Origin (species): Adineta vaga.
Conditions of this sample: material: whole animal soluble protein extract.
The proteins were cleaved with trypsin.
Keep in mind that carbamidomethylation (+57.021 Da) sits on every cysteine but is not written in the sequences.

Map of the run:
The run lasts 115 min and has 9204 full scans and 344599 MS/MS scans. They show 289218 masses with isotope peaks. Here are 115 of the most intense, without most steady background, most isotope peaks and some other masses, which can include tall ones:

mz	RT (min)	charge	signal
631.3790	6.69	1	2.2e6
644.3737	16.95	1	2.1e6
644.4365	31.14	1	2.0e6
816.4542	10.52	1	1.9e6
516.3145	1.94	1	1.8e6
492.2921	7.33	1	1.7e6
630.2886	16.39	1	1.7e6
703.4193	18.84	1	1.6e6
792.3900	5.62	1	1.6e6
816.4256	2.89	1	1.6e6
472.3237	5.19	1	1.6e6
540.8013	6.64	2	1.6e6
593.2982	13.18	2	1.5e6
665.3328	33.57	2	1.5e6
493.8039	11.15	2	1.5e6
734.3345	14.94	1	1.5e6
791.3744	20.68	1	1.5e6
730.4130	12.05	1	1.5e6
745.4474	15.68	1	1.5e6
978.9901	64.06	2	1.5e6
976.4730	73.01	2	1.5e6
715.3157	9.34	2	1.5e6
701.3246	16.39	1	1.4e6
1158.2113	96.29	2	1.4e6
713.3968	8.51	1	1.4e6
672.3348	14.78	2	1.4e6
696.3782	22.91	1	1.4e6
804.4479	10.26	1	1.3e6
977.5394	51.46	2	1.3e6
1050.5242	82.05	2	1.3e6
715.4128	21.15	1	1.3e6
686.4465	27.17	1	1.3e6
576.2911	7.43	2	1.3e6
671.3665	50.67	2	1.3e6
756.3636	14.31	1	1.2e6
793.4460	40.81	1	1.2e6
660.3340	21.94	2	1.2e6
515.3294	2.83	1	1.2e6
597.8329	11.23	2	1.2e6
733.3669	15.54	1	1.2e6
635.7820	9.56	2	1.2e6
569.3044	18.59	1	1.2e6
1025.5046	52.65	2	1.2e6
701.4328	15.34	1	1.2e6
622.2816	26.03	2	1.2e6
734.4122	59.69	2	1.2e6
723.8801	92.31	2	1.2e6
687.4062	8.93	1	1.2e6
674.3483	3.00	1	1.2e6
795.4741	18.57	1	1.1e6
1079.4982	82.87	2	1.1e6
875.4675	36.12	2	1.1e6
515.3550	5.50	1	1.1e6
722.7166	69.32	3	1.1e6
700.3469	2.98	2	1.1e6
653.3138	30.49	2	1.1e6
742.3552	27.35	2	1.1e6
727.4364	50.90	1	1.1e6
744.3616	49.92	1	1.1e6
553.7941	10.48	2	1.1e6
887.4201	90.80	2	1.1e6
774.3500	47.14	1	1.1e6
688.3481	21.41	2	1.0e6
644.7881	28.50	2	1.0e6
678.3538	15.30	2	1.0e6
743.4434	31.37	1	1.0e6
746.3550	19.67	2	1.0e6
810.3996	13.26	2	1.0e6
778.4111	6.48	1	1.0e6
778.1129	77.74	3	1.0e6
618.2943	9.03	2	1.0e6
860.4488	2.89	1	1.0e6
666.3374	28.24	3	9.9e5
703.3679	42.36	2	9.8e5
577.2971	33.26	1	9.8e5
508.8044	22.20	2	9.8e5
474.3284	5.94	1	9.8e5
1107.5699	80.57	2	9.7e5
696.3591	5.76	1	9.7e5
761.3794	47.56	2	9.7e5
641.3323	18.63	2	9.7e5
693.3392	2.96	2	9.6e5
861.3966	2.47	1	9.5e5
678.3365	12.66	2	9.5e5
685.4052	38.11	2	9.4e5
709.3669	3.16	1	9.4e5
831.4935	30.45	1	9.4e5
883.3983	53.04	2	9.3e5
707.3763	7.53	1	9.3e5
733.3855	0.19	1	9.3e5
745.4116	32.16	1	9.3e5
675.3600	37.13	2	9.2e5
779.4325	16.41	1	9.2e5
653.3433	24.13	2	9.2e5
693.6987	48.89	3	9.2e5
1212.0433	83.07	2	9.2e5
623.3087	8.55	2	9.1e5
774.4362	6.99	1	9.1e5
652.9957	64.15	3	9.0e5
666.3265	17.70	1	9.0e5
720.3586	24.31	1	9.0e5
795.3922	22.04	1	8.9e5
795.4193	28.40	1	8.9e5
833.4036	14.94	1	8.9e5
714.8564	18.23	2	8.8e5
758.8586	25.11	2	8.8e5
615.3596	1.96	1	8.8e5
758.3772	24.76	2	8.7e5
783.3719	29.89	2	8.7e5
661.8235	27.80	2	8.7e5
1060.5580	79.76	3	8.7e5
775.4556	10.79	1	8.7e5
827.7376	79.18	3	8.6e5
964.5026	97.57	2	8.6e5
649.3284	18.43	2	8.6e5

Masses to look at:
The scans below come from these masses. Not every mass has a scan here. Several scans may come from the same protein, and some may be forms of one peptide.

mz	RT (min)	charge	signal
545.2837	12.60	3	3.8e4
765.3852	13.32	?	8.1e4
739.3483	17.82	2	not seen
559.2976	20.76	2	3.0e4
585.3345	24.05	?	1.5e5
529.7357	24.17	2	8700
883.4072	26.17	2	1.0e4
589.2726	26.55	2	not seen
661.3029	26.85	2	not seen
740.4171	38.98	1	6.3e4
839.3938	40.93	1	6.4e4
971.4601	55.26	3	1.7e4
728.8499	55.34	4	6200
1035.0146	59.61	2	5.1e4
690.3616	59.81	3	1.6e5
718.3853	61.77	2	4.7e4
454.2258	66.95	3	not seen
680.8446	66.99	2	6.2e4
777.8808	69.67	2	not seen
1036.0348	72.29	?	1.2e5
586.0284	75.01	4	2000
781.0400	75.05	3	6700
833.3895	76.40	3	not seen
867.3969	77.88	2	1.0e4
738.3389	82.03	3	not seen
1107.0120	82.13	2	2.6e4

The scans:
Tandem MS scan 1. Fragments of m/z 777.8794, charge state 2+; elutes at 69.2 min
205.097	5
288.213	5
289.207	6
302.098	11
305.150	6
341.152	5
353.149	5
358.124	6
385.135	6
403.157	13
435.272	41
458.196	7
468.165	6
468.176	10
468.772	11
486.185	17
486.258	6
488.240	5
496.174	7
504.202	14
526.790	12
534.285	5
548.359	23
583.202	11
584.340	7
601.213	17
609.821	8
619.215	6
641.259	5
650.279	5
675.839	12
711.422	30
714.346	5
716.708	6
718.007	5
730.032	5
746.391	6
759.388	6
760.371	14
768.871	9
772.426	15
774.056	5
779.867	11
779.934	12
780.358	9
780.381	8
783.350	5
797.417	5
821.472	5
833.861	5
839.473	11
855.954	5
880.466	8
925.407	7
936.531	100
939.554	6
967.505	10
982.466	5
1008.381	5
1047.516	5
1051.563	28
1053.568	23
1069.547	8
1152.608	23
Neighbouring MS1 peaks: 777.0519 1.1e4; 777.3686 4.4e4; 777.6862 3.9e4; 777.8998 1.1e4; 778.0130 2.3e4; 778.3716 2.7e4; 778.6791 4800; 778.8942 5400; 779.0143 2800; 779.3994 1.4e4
Assignments:
- y(7)+, 936.53
- y(3)+, 435.27
- y(5)+, 711.42
- y(8)+, 1051.56
- y(9)+, 1152.61
- y(4)+, 548.36
- b(5)-H2O+, 486.19
- b(6)-H2O+, 601.21
- b(5)+, 504.20
- y(11)-H2O++, 675.84
- y(7)++, 468.77
- y(6)+, 839.47
- b(3)+, 302.10
- prec-H2O++, 768.87
- b(6)+, 619.22
- b(4)-H2O+, 385.14
Candidate peptides: {"DADTTDPQYIFLR": "99%"}
Source protein: Spectrin beta chain (EDS130_LOCUS23648, A0A814U5V8, Adineta ricciae)

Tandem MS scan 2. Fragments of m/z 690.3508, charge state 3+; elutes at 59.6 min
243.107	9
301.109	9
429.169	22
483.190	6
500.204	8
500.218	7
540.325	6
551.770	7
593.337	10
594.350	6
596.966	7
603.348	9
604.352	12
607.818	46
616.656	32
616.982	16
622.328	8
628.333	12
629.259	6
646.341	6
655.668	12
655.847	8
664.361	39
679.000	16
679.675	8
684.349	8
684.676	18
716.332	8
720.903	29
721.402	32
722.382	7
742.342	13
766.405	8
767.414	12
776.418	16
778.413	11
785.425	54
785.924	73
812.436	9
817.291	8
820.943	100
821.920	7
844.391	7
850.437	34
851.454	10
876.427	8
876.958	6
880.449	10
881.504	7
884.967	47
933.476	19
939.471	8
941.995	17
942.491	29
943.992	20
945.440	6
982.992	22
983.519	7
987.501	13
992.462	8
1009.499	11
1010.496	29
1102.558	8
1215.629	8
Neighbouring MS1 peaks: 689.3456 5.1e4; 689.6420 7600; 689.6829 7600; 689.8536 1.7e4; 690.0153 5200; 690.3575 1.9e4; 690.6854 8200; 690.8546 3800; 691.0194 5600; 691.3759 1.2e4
Assignments:
- y(14)++, 820.94
- y(13)++ M+1, 785.92
- y(13)++, 785.43
- y(15)++, 884.97
- y(10)++, 607.82
- y(11)++, 664.36
- y(7)+, 850.44
- y(12)++ M+1, 721.40
- y(16)++ M+1, 942.49
- y(12)++, 720.90
- b(4)+, 429.17
- y(16)-NH3++, 933.48
- prec-NH3+++, 684.68
- y(16)++, 942.00
- y(13)-H2O++, 776.42
- y(8)+, 987.50
- b(7)+, 742.34
- y(16)+++, 628.33
- y(5)+, 593.34
- y(14)-NH3++, 812.44
- NQ internal, 243.11
- b(3)+, 301.11
- y(11)-NH3++, 655.85
- b(17)-NH3++, 939.47
- b(5)+, 500.20
- prec-H2O+++, 684.35
- y(6)+, 722.38
- b(5)-NH3+, 483.19
- b(6)+, 629.26
Candidate peptides: {"DANQAEILLNHQEAYLAR": "99%"}
Source protein: Spectrin beta chain (EDS130_LOCUS23648, A0A814U5V8, Adineta ricciae)

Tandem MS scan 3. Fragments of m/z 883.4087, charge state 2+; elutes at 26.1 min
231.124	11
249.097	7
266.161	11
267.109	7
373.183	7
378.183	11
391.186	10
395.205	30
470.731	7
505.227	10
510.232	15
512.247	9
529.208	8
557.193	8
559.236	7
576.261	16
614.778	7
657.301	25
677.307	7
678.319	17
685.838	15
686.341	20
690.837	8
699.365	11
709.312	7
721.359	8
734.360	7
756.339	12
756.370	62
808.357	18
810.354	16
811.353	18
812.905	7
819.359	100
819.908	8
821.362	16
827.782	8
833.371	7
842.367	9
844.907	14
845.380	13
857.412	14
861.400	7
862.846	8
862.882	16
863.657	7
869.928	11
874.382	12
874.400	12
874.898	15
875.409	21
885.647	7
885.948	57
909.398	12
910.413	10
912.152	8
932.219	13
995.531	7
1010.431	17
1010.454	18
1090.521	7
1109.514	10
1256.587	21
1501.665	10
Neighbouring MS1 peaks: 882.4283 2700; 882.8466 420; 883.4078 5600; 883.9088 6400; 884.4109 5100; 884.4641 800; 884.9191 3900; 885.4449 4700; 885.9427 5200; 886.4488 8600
Assignments:
- y(14)++, 819.36
- b(6)+, 756.37
- b(3)+, 395.21
- b(5)+, 657.30
- y(11)+, 1256.59
- y(9)+, 1010.45
- y(7)+, 808.36
- y(5)+, 576.26
- b(14)++, 810.35
- b(4)+, 510.23
- prec-NH3++, 874.90
- b(7)+, 857.41
- y(8)+, 909.40
- prec-H2O++, 874.40
- b(2)+, 266.16
- b(3)-NH3+, 378.18
- y(10)+, 1109.51
- y(4)+, 505.23
- y(3)+, 391.19
- HEDF internal, 529.21
- HE-H2O internal, 249.10
- b(8)-H2O++, 470.73
- y(5)-NH3+, 559.24
- y(6)+, 677.31
- HE internal, 267.11
Candidate peptides: {"KHEDFVTTMTANEDK": "99%"}
Source protein: Spectrin beta chain (EDS130_LOCUS23648, A0A814U5V8, Adineta ricciae)

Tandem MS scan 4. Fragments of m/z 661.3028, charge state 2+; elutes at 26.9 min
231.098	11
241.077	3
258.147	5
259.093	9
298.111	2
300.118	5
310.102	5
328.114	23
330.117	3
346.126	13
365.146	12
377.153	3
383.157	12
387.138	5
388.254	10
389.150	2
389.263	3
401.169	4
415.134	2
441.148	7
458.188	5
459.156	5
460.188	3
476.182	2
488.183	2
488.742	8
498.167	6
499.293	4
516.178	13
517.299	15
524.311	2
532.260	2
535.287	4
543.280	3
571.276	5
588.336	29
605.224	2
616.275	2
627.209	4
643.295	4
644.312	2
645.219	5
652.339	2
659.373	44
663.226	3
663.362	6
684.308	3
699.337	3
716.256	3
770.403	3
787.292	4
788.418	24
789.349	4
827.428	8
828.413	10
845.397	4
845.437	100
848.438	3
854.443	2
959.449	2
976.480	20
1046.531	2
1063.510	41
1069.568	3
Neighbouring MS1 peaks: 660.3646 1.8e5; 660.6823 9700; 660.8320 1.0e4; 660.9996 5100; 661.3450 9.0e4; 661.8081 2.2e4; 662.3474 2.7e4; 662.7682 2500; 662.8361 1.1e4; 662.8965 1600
Assignments:
- y(8)+, 845.44
- y(6)+, 659.37
- y(10)+, 1063.51
- y(5)+, 588.34
- y(7)+, 788.42
- b(3)-H2O+, 328.11
- y(9)+, 976.48
- y(4)+, 517.30
- b(3)+, 346.13
- b(5)-H2O+, 516.18
- a(2)+, 231.10
- y(3)+, 388.25
- y(8)-NH3+, 828.41
- b(2)+, 259.09
- y(9)++, 488.74
- y(8)-H2O+, 827.43
- y(2)-NH3+, 258.15
- b(4)-H2O+, 459.16
- b(6)-H2O+, 645.22
- EAAE internal, 401.17
- b(8)-H2O+, 787.29
- y(4)-H2O+, 499.29
- b(7)-H2O+, 716.26
- b(6)+, 663.23
- y(7)-H2O+, 770.40
- y(10)++, 532.26
- MGEA internal, 389.15
- y(9)-NH3+, 959.45
Candidate peptides: {"EESMGEAAELQK": "99%"}
Source protein: Spectrin beta chain (EDS130_LOCUS23648, A0A814U5V8, Adineta ricciae)

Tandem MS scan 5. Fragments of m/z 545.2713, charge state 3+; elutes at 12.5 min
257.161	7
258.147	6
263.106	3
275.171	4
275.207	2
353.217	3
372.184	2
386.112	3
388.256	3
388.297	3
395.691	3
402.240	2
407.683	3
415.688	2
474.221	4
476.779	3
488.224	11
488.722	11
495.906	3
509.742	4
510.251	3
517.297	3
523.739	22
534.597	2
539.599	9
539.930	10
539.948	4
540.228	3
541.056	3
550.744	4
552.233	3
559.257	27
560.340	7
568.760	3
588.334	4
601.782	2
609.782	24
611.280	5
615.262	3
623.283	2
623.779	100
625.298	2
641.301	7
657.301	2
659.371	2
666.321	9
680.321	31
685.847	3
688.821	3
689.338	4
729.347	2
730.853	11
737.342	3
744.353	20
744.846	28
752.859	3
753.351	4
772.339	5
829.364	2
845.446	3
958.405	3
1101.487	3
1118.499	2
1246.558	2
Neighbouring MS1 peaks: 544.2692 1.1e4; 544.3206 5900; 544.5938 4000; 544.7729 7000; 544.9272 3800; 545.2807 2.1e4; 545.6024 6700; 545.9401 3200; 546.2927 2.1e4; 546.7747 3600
Against scan 4, the neutral mass is about 312.20 Da heavier. The peaks in common include scan 4's y(3)+, y(4)+, y(5)+, y(6)+ and y(8)+.
Assignments:
- b(11)++, 623.78
- b(12)++, 680.32
- b(10)++, 559.26
- b(9)++, 523.74
- b(13)++, 744.35
- b(8)++ M+1, 488.72
- b(8)++, 488.22
- prec-NH3+++ M+1, 539.93
- prec-NH3+++, 539.60
- y(2)-H2O+, 257.16
- b(5)-NH3+, 641.30
- y(2)-NH3+, 258.15
- b(6)-NH3+, 772.34
- y(2)+, 275.17
- b(10)-NH3++, 550.74
- y(5)+, 588.33
- b(8)-NH3+, 958.41
- y(3)+, 388.26
- y(8)+, 845.45
- y(4)+, 517.30
- b(11)-NH3++, 615.26
- b(11)+, 1246.56
- y(6)+, 659.37
- b(7)-NH3+, 829.36
Candidate peptides: {"RREESMGEAAELQK": "99%"}
Source protein: Spectrin beta chain (EDS130_LOCUS23648, A0A814U5V8, Adineta ricciae)

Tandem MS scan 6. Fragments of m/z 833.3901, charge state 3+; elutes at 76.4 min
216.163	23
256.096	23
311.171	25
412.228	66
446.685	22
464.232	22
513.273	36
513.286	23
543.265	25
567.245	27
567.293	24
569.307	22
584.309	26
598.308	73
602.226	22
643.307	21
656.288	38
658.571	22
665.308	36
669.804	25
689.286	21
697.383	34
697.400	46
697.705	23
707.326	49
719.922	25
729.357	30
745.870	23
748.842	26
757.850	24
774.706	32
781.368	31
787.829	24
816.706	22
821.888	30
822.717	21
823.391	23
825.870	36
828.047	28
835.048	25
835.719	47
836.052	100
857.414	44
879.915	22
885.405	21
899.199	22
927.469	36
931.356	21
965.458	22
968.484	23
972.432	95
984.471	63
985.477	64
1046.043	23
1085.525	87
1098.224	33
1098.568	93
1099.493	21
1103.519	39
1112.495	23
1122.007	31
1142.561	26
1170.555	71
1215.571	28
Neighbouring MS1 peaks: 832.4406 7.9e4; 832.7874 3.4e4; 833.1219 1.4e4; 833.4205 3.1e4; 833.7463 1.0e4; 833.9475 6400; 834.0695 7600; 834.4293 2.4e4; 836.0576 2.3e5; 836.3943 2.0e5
Assignments:
- y(7)+, 972.43
- y(8)+, 1085.53
- y(4)+, 598.31
- b(10)+, 1170.56
- y(3)+, 412.23
- b(9)+ M+1, 985.48
- b(9)+, 984.47
- b(12)++, 707.33
- b(6)+, 697.40
- y(6)+, 857.41
- y(10)-NH3++, 656.29
- b(8)+, 927.47
- b(4)+, 513.27
- y(5)+, 729.36
- b(5)+, 584.31
- a(10)+, 1142.56
- y(11)-H2O++, 748.84
- y(8)++, 543.27
- b(5)-NH3+, 567.29
- y(11)++, 757.85
- b(18)++, 1112.50
- b(8)++, 464.23
- b(15)++, 885.41
Candidate peptides: {"ERLNALDDGWNELDQMWHQK": "99%"}
Source protein: Spectrin beta chain (EDS130_LOCUS23648, A0A814U5V8, Adineta ricciae)

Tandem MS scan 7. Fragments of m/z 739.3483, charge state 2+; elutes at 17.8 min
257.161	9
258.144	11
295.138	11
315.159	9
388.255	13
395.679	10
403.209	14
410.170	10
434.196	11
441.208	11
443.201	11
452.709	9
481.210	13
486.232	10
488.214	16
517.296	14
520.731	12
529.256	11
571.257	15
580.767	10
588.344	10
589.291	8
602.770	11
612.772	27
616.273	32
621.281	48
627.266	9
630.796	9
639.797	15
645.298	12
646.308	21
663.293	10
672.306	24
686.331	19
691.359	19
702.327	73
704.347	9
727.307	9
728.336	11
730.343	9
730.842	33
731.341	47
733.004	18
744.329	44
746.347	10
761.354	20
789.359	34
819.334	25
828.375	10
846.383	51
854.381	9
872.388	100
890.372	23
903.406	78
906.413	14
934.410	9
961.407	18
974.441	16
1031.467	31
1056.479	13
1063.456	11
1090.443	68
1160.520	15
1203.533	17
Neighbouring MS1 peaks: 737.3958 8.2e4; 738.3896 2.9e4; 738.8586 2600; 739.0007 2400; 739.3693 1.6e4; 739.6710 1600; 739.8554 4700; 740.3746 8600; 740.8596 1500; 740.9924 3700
Relative to scan 4, the neutral mass is about 156.09 Da heavier. Shared peaks include that scan's y(3)+, y(4)+ and y(5)+. Moved by the same mass: scan 4's b(6)+ to 819.33 (b(7)+ here).
Assignments:
- b(10)+, 1090.44
- prec-NH3++ M+1, 731.34
- prec-NH3++, 730.84
- b(7)+, 819.33
- b(8)+, 890.37
- b(9)+, 961.41
- b(11)+, 1203.53
- y(4)+, 517.30
- b(9)++, 481.21
- y(3)+, 388.26
- y(2)-NH3+, 258.14
- b(7)++, 410.17
- y(5)+, 588.34
- prec-H2O++, 730.34
- y(2)-H2O+, 257.16
Candidate peptides: {"REESMGEAAELQK": "70%"}
Source protein: Spectrin beta chain (EDS130_LOCUS23648, A0A814U5V8, Adineta ricciae), if the peptide is right

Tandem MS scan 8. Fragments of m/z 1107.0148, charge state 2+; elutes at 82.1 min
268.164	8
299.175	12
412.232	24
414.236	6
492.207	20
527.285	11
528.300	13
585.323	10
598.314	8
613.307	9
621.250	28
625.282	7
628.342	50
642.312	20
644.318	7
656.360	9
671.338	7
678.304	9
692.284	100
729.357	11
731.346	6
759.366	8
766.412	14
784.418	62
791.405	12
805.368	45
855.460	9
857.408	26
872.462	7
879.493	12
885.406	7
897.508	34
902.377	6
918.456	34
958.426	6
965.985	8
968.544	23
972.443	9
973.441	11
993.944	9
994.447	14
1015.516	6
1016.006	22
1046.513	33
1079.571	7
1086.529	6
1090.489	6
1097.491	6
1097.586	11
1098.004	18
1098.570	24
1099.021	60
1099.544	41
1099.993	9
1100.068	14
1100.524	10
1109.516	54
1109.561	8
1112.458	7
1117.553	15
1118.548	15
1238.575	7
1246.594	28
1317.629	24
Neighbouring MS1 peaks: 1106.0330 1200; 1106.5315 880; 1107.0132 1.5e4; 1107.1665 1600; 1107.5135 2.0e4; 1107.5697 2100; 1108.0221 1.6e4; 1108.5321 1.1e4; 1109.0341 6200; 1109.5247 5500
Relative to scan 6, the neutral mass is about 285.13 Da lighter. Recurring here: that scan's y(3)+, y(4)+, y(5)+, y(6)+ and y(7)+. Moved by the same mass: that scan's b(5)+ to 299.18 (b(3)+ here), b(10)+ to 885.41 (b(8)+ here).
Assignments:
- y(6)+, 857.41
- y(3)+, 412.23
- b(6)+, 642.31
- prec-H2O++, 1098.00
- b(3)+, 299.18
- y(5)+, 729.36
- b(5)+, 527.29
- y(7)+, 972.44
- y(4)+, 598.31
- b(6)-NH3+, 625.28
- b(8)+, 885.41
Candidate peptides: {"LNALDDGWNELDQMWHQK": "90%"}
Source protein: Spectrin beta chain (EDS130_LOCUS23648, A0A814U5V8, Adineta ricciae)
Probable second peptide in the scan: IATLEQQLAEAQLIAEDSDR (2+, m/z 1107.57): y(4)+ 492.21, y(5)+ 621.25, b(6)+ 656.36, y(6)+ 692.28, y(7)+ 805.37, b(8)+ 897.51, y(8)+ 918.46, b(9)+ 968.54, y(9)+ 1046.51, b(10)+ 1097.59, y(10)+ 1117.55, y(11)+ 1246.59, y(12)+ 1317.63

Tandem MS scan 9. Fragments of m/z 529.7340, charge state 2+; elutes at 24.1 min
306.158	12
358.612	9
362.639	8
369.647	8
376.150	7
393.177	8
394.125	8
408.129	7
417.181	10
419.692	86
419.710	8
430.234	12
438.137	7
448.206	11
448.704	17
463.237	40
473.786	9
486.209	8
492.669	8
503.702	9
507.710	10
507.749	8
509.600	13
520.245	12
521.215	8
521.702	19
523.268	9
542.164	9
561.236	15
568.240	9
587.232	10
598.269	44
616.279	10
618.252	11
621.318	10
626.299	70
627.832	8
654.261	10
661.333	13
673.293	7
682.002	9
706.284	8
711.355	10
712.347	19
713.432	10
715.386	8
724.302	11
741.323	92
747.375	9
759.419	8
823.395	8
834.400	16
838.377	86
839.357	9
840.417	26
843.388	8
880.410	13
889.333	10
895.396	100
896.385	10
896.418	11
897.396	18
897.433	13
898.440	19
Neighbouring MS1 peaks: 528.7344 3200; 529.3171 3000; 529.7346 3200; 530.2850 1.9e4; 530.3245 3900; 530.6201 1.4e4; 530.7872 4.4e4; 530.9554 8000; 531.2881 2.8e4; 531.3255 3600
Assignments:
- y(8)+, 895.40
- y(6)+, 741.32
- y(7)++, 419.69
- y(7)+, 838.38
- y(5)+, 626.30
- y(4)+, 463.24
- y(8)++, 448.21
- y(6)-NH3+, 724.30
- prec-NH3++, 521.22
- PDY internal, 376.15
Candidate peptides: {"YGPDYGQMK": "98%"}
Source protein: Spectrin beta chain (EDS130_LOCUS23648, A0A814U5V8, Adineta ricciae)

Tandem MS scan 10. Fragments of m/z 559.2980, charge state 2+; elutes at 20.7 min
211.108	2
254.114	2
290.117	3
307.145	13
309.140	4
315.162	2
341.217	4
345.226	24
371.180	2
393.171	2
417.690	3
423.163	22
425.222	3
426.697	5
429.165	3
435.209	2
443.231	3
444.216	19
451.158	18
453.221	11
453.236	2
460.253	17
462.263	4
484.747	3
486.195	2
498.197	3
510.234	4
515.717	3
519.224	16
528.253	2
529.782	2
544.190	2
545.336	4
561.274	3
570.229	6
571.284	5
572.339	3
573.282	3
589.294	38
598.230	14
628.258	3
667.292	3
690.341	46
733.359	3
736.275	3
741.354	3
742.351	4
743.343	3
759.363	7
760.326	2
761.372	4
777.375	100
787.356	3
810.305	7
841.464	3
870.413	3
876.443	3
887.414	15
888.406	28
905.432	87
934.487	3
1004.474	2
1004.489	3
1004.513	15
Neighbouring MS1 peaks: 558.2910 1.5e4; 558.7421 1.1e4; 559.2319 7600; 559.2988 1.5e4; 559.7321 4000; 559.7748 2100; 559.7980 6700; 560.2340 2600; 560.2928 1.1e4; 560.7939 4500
Assignments:
- y(7)+, 777.38
- y(8)+, 905.43
- y(6)+, 690.34
- y(5)+, 589.29
- y(8)-NH3+, 888.41
- y(3)+, 345.23
- y(8)-H2O++, 444.22
- y(4)+, 460.25
- y(8)-H2O+, 887.41
- y(8)++, 453.22
- y(7)-H2O+, 759.36
- y(5)-H2O+, 571.28
- b(3)+, 341.22
- y(9)+, 1004.49
- y(4)-NH3+, 443.23
Candidate peptides: {"IVQSTEDLGR": "99%"}
Source protein: Spectrin beta chain (EDS130_LOCUS23648, A0A814U5V8, Adineta ricciae)

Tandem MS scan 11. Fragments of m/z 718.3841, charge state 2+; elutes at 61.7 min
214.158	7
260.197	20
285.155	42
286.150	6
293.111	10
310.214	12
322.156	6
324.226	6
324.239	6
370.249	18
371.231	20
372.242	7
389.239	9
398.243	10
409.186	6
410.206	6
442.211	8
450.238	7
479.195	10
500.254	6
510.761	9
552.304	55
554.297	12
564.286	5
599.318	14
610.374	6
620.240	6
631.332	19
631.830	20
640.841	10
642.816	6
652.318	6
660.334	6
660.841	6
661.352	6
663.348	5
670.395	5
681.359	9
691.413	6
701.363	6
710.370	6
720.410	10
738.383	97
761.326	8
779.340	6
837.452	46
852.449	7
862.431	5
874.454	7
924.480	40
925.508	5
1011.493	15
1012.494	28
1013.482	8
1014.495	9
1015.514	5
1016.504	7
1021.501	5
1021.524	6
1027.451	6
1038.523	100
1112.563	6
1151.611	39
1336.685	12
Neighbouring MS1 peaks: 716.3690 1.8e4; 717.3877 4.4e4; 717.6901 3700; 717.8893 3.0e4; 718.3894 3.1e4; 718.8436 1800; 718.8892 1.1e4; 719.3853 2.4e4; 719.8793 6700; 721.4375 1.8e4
Assignments:
- y(8)+, 1038.52
- y(5)+, 738.38
- y(4)+, 552.30
- y(6)+, 837.45
- b(3)+, 285.16
- y(7)+, 924.48
- y(9)+, 1151.61
- y(2)+, 260.20
- y(10)-NH3++, 631.83
- y(3)-H2O+, 371.23
- y(10)-H2O++, 631.33
- b(6)+, 599.32
- y(11)+, 1336.69
- WYE internal, 479.20
- b(4)+, 398.24
- YE internal, 293.11
- b(7)-NH3+, 681.36
- y(3)+, 389.24
- y(8)-H2O++, 510.76
- y(11)-NH3++ M+1, 660.84
- y(11)-NH3++, 660.33
- y(8)-NH3+, 1021.50
Candidate peptides: {"VGQINSVWYELK": "99%"}
Source protein: Spectrin beta chain (EDS130_LOCUS23648, A0A814U5V8, Adineta ricciae)

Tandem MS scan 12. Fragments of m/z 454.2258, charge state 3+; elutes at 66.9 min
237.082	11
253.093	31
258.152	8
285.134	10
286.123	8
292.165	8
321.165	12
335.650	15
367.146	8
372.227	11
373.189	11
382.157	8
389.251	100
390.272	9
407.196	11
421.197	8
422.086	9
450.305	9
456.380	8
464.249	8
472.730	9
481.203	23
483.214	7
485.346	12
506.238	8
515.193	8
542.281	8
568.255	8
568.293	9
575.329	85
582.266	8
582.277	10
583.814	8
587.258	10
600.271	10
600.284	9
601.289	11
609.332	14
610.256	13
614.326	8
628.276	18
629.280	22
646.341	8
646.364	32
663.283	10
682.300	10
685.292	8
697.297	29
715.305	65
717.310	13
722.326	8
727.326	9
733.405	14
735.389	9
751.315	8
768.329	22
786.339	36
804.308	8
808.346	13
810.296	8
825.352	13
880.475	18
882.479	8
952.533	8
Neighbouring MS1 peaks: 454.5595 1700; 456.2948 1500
Assignments:
- y(3)+, 389.25
- y(4)+, 575.33
- b(6)+, 715.31
- b(7)+, 786.34
- y(5)+, 646.36
- DH internal, 253.09
- b(6)-H2O+, 697.30
- b(4)+, 481.20
- b(7)-H2O+, 768.33
- y(7)+, 880.48
- b(5)+, 628.28
- y(6)+, 733.41
- b(5)-H2O+, 610.26
- y(3)-NH3+, 372.23
- HF internal, 285.13
- y(10)-H2O++, 614.33
- y(2)-H2O+, 258.15
Candidate peptides: {"DLDHFSAWLTR": "99%"}
Source protein: Spectrin beta chain (EDS130_LOCUS23648, A0A814U5V8, Adineta ricciae)

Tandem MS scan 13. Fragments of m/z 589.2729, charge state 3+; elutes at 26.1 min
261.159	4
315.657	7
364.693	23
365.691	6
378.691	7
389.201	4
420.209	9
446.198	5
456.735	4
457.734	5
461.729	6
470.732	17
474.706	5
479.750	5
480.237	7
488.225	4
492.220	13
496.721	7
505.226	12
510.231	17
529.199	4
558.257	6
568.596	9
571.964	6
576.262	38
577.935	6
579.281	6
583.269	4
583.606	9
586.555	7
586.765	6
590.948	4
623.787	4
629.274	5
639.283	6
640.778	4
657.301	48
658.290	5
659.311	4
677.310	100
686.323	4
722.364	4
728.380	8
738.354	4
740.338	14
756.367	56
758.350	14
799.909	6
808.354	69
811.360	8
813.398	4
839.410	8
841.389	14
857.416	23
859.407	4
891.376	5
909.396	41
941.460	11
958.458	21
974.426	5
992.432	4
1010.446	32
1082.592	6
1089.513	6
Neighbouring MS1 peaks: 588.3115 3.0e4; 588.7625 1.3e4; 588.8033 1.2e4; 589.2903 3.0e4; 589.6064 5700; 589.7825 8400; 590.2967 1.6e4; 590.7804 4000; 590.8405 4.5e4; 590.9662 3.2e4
The same neutral mass as scan 3, in a different charge state and at about the same time. Shared peaks include that scan's b(6)+, b(7)+, y(4)+, y(5)+, y(6)+, y(7)+, y(8)+ and y(9)+.
Assignments:
- y(6)+, 677.31
- y(7)+, 808.35
- b(6)+, 756.37
- b(5)+, 657.30
- y(8)+, 909.40
- y(5)+, 576.26
- y(9)+, 1010.45
- b(7)+, 857.42
- b(8)+, 958.46
- b(8)-H2O++, 470.73
- b(4)+, 510.23
- b(4)-H2O+, 492.22
- y(4)+, 505.23
- b(7)-H2O++, 420.21
- b(7)-H2O+, 839.41
- b(6)++, 378.69
- y(9)-H2O++, 496.72
- b(5)-H2O+, 639.28
- b(9)+, 1089.51
- y(5)-H2O+, 558.26
- y(8)-H2O++, 446.20
- y(9)-H2O+, 992.43
- b(6)-H2O+, 738.35
- prec-H2O+++, 583.27
Candidate peptides: {"KHEDFVTTMTANEDK": "99%"}
Source protein: Spectrin beta chain (EDS130_LOCUS23648, A0A814U5V8, Adineta ricciae)

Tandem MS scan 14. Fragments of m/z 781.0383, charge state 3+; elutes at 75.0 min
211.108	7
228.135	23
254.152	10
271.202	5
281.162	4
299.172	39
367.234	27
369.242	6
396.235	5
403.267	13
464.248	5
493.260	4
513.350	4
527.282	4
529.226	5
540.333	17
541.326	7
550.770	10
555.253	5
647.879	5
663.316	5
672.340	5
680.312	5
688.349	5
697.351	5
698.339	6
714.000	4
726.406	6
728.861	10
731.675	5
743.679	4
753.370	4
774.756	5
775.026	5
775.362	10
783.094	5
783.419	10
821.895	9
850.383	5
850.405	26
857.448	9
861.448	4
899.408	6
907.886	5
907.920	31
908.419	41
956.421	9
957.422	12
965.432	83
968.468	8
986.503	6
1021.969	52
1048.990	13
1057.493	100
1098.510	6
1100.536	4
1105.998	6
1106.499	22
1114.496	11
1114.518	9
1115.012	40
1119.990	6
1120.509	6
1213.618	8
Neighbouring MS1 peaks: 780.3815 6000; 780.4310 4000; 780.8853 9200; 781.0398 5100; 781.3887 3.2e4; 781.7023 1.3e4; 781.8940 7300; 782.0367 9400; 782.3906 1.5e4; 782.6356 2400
Compared with scan 8, this peptide measures about 128.08 Da heavier. Shared peaks include scan 8's b(3)+ and b(5)+. Shifted by that mass: that scan's y(4)+ to 726.41 (y(5)+ here), y(5)+ to 857.45 (y(6)+ here), y(7)+ to 1100.54 (y(8)+ here).
Assignments:
- y(17)++, 1057.49
- y(15)++, 965.43
- y(16)++, 1021.97
- y(14)++ M+1, 908.42
- b(3)+, 299.17
- y(14)++, 907.92
- y(13)++, 850.41
- b(2)+, 228.14
- y(3)+, 403.27
- y(17)-NH3++, 1048.99
- prec-NH3+++, 775.36
- y(11)++, 728.86
- y(8)++, 550.77
- y(6)+, 857.45
- y(18)++, 1114.52
- y(12)++, 821.90
- y(15)-H2O++, 956.42
- y(9)+, 1213.62
- b(2)-NH3+, 211.11
- y(5)+, 726.41
- y(18)-NH3++, 1106.00
- y(14)-NH3++, 899.41
- y(10)-NH3++, 663.32
- b(5)+, 527.28
- y(8)+, 1100.54
- b(3)-H2O+, 281.16
- y(7)++, 493.26
Candidate peptides: {"LNALDDGWNELDQMWHQKK": "99%"}
Source protein: Spectrin beta chain (EDS130_LOCUS23648, A0A814U5V8, Adineta ricciae)

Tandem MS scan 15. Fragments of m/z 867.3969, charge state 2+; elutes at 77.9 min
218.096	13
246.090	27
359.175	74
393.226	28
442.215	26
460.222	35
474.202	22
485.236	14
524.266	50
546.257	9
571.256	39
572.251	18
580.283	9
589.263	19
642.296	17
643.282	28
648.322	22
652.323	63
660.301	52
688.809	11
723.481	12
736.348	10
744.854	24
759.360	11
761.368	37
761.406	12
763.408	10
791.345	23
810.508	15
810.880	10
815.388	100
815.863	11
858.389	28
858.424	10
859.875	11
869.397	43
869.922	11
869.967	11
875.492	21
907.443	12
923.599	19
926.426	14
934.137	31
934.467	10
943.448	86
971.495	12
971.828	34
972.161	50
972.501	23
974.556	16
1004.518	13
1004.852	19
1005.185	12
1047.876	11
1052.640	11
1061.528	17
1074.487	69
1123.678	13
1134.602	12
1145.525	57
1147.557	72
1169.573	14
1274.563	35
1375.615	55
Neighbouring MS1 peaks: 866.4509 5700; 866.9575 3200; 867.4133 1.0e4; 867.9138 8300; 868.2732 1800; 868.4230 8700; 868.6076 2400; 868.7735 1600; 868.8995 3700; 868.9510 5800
Assignments:
- y(6)+, 815.39
- y(7)+, 943.45
- b(3)+, 359.18
- y(8)+, 1074.49
- y(5)+, 652.32
- y(9)+, 1145.53
- y(11)+, 1375.62
- b(6)+, 660.30
- y(4)+, 524.27
- b(5)-H2O+, 571.26
- y(10)+, 1274.56
- b(4)+, 460.22
- y(3)+, 393.23
- prec-H2O++, 858.39
- b(6)-NH3+, 643.28
- b(2)+, 246.09
- b(4)-H2O+, 442.22
- y(12)++, 744.85
- b(7)+, 791.35
- b(5)+, 589.26
- b(6)-H2O+, 642.30
- y(7)-NH3+, 926.43
- a(2)+, 218.10
Candidate peptides: {"NMLTEAMQYQMFAR": "99%"}
Source protein: Spectrin beta chain (EDS130_LOCUS23648, A0A814U5V8, Adineta ricciae)

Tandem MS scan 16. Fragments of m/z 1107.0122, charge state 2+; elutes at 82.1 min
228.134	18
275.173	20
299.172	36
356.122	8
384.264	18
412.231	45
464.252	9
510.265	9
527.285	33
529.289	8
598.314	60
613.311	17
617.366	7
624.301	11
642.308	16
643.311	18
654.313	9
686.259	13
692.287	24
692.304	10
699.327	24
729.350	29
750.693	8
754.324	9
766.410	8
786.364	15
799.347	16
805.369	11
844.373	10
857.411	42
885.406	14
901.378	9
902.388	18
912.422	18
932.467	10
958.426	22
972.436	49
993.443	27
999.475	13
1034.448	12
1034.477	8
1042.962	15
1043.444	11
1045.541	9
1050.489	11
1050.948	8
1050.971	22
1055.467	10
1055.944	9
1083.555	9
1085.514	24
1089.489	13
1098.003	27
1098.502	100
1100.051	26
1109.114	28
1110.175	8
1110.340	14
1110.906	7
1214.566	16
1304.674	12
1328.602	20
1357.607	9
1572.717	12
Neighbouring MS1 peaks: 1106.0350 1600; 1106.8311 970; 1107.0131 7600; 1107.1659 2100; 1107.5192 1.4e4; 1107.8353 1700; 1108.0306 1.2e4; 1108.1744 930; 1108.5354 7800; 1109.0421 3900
Same precursor as scan 8 and at about the same time. The peaks in common include that scan's b(5)+, b(6)+, b(8)+, y(3)+, y(4)+, y(5)+, y(6)+ and y(7)+.
Assignments:
- prec-NH3++, 1098.50
- y(4)+, 598.31
- y(7)+, 972.44
- y(3)+, 412.23
- y(6)+, 857.41
- b(3)+, 299.17
- b(5)+, 527.29
- y(5)+, 729.35
- y(16)++, 993.44
- prec-H2O++, 1098.00
- y(8)+, 1085.51
- b(7)+, 699.33
- y(10)+, 1328.60
- y(2)+, 275.17
- b(2)+, 228.13
- b(6)+, 642.31
- y(9)+, 1214.57
- y(12)++, 786.36
- b(8)+, 885.41
- b(6)-H2O+, 624.30
- y(14)++, 901.38
- b(5)-NH3+, 510.27
Candidate peptides: {"LNALDDGWNELDQMWHQK": "99%"}
Source protein: Spectrin beta chain (EDS130_LOCUS23648, A0A814U5V8, Adineta ricciae)

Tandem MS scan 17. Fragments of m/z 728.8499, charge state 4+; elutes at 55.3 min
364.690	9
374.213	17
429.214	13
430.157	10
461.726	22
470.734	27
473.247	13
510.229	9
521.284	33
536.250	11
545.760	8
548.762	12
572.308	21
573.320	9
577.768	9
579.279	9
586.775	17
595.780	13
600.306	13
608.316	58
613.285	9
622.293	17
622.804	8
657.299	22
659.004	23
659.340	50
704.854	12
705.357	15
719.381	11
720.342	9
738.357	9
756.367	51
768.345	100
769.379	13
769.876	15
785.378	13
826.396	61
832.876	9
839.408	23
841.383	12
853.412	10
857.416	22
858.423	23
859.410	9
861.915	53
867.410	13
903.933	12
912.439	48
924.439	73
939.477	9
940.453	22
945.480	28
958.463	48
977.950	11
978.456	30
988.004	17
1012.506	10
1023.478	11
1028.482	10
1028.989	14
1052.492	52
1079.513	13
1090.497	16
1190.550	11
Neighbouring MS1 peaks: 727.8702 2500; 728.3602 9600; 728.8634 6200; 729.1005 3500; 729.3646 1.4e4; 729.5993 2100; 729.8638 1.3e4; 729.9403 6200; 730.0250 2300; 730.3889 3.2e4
Against scan 3, this peptide measures about 1146.57 Da heavier. The peaks in common include that scan's b(4)+, b(5)+, b(6)+ and b(7)+.
Assignments:
- y(6)+, 768.35
- y(8)+, 924.44
- y(14)++, 826.40
- y(5)+, 608.32
- y(15)++, 861.92
- y(9)+, 1052.49
- b(6)+, 756.37
- b(8)+, 958.46
- y(16)++, 912.44
- y(4)+, 521.28
- b(8)-H2O++, 470.73
- b(7)-H2O+, 839.41
- b(7)+ M+1, 858.42
- b(5)+, 657.30
- b(8)-H2O+, 940.45
- b(7)+, 857.42
- y(3)+, 374.21
- b(11)-H2O++, 622.29
- b(10)-H2O++, 586.78
- y(12)++ M+1, 705.36
- y(13)++ M+1, 769.88
- y(18)++ M+1, 1028.99
- y(13)++, 769.38
- y(7)+, 867.41
- b(10)++, 595.78
- b(7)++, 429.21
- y(16)-NH3++, 903.93
- y(12)++, 704.85
- b(18)++, 1023.48
- y(17)++, 977.95
- b(10)+, 1190.55
- b(9)-H2O++, 536.25
- y(18)++, 1028.48
- ANED internal, 430.16
- b(6)-H2O+, 738.36
- b(4)+, 510.23
Candidate peptides: {"KHEDFVTTMTANEDKIQGVCSFAQR": "99%"}
Source protein: Spectrin beta chain (EDS130_LOCUS23648, A0A814U5V8, Adineta ricciae)

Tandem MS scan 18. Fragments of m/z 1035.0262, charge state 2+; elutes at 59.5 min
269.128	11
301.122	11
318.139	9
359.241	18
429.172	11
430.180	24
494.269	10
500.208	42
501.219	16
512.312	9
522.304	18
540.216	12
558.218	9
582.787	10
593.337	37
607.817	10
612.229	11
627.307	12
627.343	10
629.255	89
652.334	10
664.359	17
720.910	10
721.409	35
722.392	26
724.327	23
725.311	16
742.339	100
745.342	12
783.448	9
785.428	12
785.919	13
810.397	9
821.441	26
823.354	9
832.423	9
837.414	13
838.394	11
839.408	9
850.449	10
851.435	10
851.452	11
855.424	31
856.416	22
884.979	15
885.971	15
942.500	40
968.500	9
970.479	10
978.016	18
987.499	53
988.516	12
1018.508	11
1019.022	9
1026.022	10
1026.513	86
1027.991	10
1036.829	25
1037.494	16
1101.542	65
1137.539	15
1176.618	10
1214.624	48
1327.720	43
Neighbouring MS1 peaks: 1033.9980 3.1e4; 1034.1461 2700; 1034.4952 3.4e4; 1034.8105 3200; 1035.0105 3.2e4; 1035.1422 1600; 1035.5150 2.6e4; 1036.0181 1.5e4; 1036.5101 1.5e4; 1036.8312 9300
Same neutral mass as scan 2, at another charge and at about the same time. Recurring here: that scan's y(6)+, y(7)+, y(8)+, y(10)++, y(11)++, y(12)++, y(13)++ and y(15)++.
Assignments:
- b(7)+, 742.34
- b(6)+, 629.26
- prec-NH3++, 1026.51
- y(9)+, 1101.54
- y(8)+, 987.50
- y(10)+, 1214.62
- y(11)+, 1327.72
- b(5)+, 500.21
- y(5)+, 593.34
- b(8)+, 855.42
- y(6)+, 722.39
- b(7)-H2O+, 724.33
- y(4)+, 522.30
- y(3)+, 359.24
- y(11)++, 664.36
- b(7)-NH3+, 725.31
- y(15)++, 884.98
- b(8)-H2O+, 837.41
- y(13)++, 785.43
- b(4)+, 429.17
- b(8)-NH3+, 838.39
- b(6)-NH3+, 612.23
- y(12)++, 720.91
- y(10)++, 607.82
- prec-H2O++, 1026.02
- y(8)-NH3+, 970.48
- y(7)+, 850.45
- y(7)-H2O+, 832.42
- b(9)+, 968.50
Candidate peptides: {"DANQAEILLNHQEAYLAR": "99%"}
Source protein: Spectrin beta chain (EDS130_LOCUS23648, A0A814U5V8, Adineta ricciae)

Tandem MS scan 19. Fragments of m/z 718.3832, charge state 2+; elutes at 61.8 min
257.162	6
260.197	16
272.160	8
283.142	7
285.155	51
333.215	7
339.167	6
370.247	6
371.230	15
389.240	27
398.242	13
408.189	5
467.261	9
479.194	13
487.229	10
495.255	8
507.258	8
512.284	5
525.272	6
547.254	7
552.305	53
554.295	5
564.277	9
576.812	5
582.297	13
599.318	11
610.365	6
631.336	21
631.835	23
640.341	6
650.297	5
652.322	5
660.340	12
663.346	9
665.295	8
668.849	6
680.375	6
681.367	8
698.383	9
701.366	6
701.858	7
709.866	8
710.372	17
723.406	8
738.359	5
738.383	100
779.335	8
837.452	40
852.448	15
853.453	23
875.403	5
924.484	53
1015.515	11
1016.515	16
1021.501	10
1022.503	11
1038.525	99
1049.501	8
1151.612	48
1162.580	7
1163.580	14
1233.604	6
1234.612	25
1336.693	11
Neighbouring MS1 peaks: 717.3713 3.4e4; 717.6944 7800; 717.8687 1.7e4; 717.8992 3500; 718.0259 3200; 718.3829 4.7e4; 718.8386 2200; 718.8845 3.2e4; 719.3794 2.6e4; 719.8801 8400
The same precursor as scan 11 and at about the same time. The peaks in common include that scan's y(3)+, y(4)+, y(5)+, y(6)+, y(7)+, y(8)+, y(9)+ and y(11)+.
Assignments:
- y(5)+, 738.38
- y(8)+, 1038.53
- y(7)+, 924.48
- y(4)+, 552.31
- b(3)+, 285.16
- y(9)+, 1151.61
- y(6)+, 837.45
- y(3)+, 389.24
- y(10)-H2O++ M+1, 631.84
- y(10)-H2O++, 631.34
- y(2)+, 260.20
- y(3)-H2O+, 371.23
- b(4)+, 398.24
- WYE internal, 479.19
- y(11)-NH3++, 660.34
- y(11)+, 1336.69
- y(8)-NH3+ M+1, 1022.50
- b(6)+, 599.32
- NSVW internal, 487.23
- y(8)-NH3+, 1021.50
- b(7)+, 698.38
- prec-NH3++, 709.87
- b(5)-NH3+, 495.26
- a(4)+, 370.25
- y(10)++, 640.34
- a(3)+, 257.16
- b(7)-H2O+, 680.38
- y(11)++, 668.85
- b(5)+, 512.28
Candidate peptides: {"VGQINSVWYELK": "99%"}
Source protein: Spectrin beta chain (EDS130_LOCUS23648, A0A814U5V8, Adineta ricciae)

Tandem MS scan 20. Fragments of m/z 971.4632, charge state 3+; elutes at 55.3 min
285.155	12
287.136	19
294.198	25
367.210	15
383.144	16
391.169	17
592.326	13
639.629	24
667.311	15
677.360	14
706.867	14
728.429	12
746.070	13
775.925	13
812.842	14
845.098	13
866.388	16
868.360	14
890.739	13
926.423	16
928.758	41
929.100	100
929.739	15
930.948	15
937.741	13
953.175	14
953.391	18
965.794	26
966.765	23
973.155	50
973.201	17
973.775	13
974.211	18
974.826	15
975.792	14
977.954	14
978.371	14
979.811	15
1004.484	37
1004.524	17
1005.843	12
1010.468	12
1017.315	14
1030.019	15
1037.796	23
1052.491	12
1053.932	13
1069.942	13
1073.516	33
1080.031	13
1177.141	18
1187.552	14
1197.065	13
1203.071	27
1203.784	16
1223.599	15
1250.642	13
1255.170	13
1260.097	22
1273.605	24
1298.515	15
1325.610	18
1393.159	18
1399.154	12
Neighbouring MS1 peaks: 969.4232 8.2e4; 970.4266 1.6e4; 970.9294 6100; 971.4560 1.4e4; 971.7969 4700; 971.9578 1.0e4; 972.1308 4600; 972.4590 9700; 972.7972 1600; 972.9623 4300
Assignments:
- y(24)+++ M+1, 929.10
- y(24)+++, 928.76
- prec-NH3+++, 965.79
- a(3)+, 367.21
- b(16)++, 930.95
- y(17)++, 977.95
- b(21)-H2O++, 1187.55
- y(9)+, 1052.49
Candidate peptides: {"KHEDFVTTMTANEDKIQGVCSFAQR": "60%"}
Source protein: Spectrin beta chain (EDS130_LOCUS23648, A0A814U5V8, Adineta ricciae), if the peptide is right

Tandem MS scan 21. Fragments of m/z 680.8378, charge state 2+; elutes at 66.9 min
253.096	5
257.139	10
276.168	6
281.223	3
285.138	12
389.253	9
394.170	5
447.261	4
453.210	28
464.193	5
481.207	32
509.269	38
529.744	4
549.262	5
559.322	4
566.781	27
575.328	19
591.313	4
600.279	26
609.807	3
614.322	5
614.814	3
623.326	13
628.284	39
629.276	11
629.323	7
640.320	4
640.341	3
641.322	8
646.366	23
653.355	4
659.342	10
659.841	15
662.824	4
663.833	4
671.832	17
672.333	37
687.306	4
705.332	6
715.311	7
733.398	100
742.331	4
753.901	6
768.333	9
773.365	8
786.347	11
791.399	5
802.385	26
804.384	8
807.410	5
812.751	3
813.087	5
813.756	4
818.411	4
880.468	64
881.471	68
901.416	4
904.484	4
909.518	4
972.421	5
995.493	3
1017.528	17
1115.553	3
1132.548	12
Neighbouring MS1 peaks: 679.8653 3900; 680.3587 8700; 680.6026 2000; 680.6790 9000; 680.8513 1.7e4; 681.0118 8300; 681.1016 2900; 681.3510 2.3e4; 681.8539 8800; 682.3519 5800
The same neutral mass as scan 12, in a different charge state and at about the same time. Shared peaks include scan 12's b(5)+, b(6)+, b(7)+, y(3)+, y(4)+, y(5)+, y(6)+ and y(7)+.
Assignments:
- y(6)+, 733.40
- y(7)+ M+1, 881.47
- y(7)+, 880.47
- b(5)+, 628.28
- y(8)++, 509.27
- prec-NH3++, 672.33
- b(4)+, 481.21
- a(4)+, 453.21
- y(9)++, 566.78
- a(5)+, 600.28
- y(5)+, 646.37
- y(4)+, 575.33
- prec-H2O++, 671.83
- y(8)+, 1017.53
- y(10)++, 623.33
- y(9)+, 1132.55
- HF internal, 285.14
- b(7)+, 786.35
- HF-CO internal, 257.14
- y(3)+, 389.25
- b(7)-H2O+, 768.33
- b(6)+, 715.31
- y(2)+, 276.17
- y(10)-H2O++, 614.32
- DH internal, 253.10
- b(8)+, 972.42
- y(10)-NH3++, 614.81
Candidate peptides: {"DLDHFSAWLTR": "99%"}
Source protein: Spectrin beta chain (EDS130_LOCUS23648, A0A814U5V8, Adineta ricciae)

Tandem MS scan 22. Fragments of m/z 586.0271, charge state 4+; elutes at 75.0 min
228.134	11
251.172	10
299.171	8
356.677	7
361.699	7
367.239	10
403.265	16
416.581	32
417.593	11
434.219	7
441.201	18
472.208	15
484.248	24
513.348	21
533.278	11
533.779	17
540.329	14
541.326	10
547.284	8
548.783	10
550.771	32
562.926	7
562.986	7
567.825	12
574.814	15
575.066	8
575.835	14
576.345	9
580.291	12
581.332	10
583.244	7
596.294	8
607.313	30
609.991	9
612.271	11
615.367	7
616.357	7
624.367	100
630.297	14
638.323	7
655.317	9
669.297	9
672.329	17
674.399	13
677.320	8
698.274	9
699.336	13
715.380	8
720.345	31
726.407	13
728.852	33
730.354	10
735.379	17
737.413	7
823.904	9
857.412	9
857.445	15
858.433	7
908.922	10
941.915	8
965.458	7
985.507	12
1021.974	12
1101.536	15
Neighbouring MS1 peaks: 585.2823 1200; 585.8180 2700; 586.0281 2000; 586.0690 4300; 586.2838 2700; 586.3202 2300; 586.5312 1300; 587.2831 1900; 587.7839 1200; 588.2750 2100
Same neutral mass as scan 14, at another charge and at about the same time. The peaks in common include that scan's b(2)+, b(3)+, y(3)+, y(5)+, y(6)+, y(8)++, y(11)++ and y(16)++.
Assignments:
- y(11)++, 728.85
- y(8)++, 550.77
- y(11)-NH3++, 720.35
- y(9)++, 607.31
- y(3)+, 403.27
- NELD internal, 472.21
- y(6)+, 857.45
- y(4)+, 540.33
- b(7)+, 699.34
- y(5)+, 726.41
- y(16)++, 1021.97
- y(7)+, 985.51
- b(2)+, 228.13
- b(3)+, 299.17
- QMWH internal, 583.24
Candidate peptides: {"LNALDDGWNELDQMWHQKK": "90%"}
Source protein: Spectrin beta chain (EDS130_LOCUS23648, A0A814U5V8, Adineta ricciae)

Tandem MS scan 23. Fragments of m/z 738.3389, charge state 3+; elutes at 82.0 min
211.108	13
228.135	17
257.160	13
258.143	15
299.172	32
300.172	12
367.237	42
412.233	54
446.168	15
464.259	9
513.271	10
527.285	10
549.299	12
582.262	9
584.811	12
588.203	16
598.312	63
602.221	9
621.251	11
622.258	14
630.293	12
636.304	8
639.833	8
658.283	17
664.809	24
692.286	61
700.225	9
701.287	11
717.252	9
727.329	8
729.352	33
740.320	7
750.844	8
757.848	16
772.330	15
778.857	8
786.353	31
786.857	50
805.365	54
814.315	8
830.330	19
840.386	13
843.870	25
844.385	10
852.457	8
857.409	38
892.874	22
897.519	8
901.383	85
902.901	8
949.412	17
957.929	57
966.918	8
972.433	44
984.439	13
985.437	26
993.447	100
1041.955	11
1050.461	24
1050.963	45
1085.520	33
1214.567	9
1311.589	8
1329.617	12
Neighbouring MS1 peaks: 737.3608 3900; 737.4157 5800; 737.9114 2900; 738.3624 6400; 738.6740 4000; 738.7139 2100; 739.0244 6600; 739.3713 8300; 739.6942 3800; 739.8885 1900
The same neutral mass as scan 16, in a different charge state and at about the same time. Shared peaks include that scan's y(5)+, y(6)+, y(7)+, y(8)+, y(9)+, y(12)++, y(14)++ and y(16)++.
Assignments:
- y(16)++, 993.45
- y(14)++, 901.38
- y(4)+, 598.31
- y(15)++, 957.93
- y(3)+, 412.23
- y(12)++ M+1, 786.86
- y(17)++ M+1, 1050.96
- y(7)+, 972.43
- y(6)+, 857.41
- y(8)+, 1085.52
- y(5)+, 729.35
- b(3)+, 299.17
- y(12)++, 786.35
- y(13)++, 843.87
- y(17)++, 1050.46
- y(10)++, 664.81
- y(14)-NH3++, 892.87
- b(2)+, 228.14
- y(15)-NH3++, 949.41
- y(11)++, 757.85
- y(2)-NH3+, 258.14
- y(2)-H2O+, 257.16
- b(2)-NH3+, 211.11
- y(6)-NH3+, 840.39
- y(16)-H2O++, 984.44
- y(17)-NH3++, 1041.96
- b(5)+, 527.29
- y(9)+, 1214.57
- y(10)-NH3+, 1311.59
Candidate peptides: {"LNALDDGWNELDQMWHQK": "99%"}
Source protein: Spectrin beta chain (EDS130_LOCUS23648, A0A814U5V8, Adineta ricciae)

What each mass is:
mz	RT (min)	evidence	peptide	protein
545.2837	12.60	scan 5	RREESMGEAAELQK	Spectrin beta chain (A0A814U5V8)
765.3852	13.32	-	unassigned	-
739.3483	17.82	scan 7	REESMGEAAELQK (uncertain)	Spectrin beta chain (A0A814U5V8), if the peptide is right
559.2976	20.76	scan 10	IVQSTEDLGR	Spectrin beta chain (A0A814U5V8)
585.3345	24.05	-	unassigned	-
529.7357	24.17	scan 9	YGPDYGQMK	Spectrin beta chain (A0A814U5V8)
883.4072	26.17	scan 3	KHEDFVTTMTANEDK	Spectrin beta chain (A0A814U5V8)
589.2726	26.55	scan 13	KHEDFVTTMTANEDK	Spectrin beta chain (A0A814U5V8)
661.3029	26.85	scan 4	EESMGEAAELQK	Spectrin beta chain (A0A814U5V8)
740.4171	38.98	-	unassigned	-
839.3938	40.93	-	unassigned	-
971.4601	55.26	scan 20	KHEDFVTTMTANEDKIQGVCSFAQR (uncertain)	Spectrin beta chain (A0A814U5V8), if the peptide is right
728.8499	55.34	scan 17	KHEDFVTTMTANEDKIQGVCSFAQR	Spectrin beta chain (A0A814U5V8)
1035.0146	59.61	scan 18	DANQAEILLNHQEAYLAR	Spectrin beta chain (A0A814U5V8)
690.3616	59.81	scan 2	DANQAEILLNHQEAYLAR	Spectrin beta chain (A0A814U5V8)
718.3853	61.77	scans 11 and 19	VGQINSVWYELK	Spectrin beta chain (A0A814U5V8)
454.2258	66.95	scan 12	DLDHFSAWLTR	Spectrin beta chain (A0A814U5V8)
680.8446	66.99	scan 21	DLDHFSAWLTR	Spectrin beta chain (A0A814U5V8)
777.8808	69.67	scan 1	DADTTDPQYIFLR	Spectrin beta chain (A0A814U5V8)
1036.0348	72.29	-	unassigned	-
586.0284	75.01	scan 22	LNALDDGWNELDQMWHQKK	Spectrin beta chain (A0A814U5V8)
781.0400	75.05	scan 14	LNALDDGWNELDQMWHQKK	Spectrin beta chain (A0A814U5V8)
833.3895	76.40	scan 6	ERLNALDDGWNELDQMWHQK	Spectrin beta chain (A0A814U5V8)
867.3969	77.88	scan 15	NMLTEAMQYQMFAR	Spectrin beta chain (A0A814U5V8)
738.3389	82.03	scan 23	LNALDDGWNELDQMWHQK	Spectrin beta chain (A0A814U5V8)
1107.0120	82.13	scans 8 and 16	LNALDDGWNELDQMWHQK	Spectrin beta chain (A0A814U5V8)

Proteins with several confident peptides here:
- Scans 1, 2, 3, 4, 5, 6, 8, 9, 10, 11, 12, 13, 14, 15, 16, 17, 18, 19, 21, 22 and 23: 14 peptides of Spectrin beta chain (EDS130_LOCUS23648, A0A814U5V8, Adineta ricciae). These scans cover residues 1009-1018, 1069-1080, 1085-1098, 1102-1112, 1146-1154, 1163-1228 and 1246-1270 of its 2428 residues. Scans 7 and 20 may belong here too.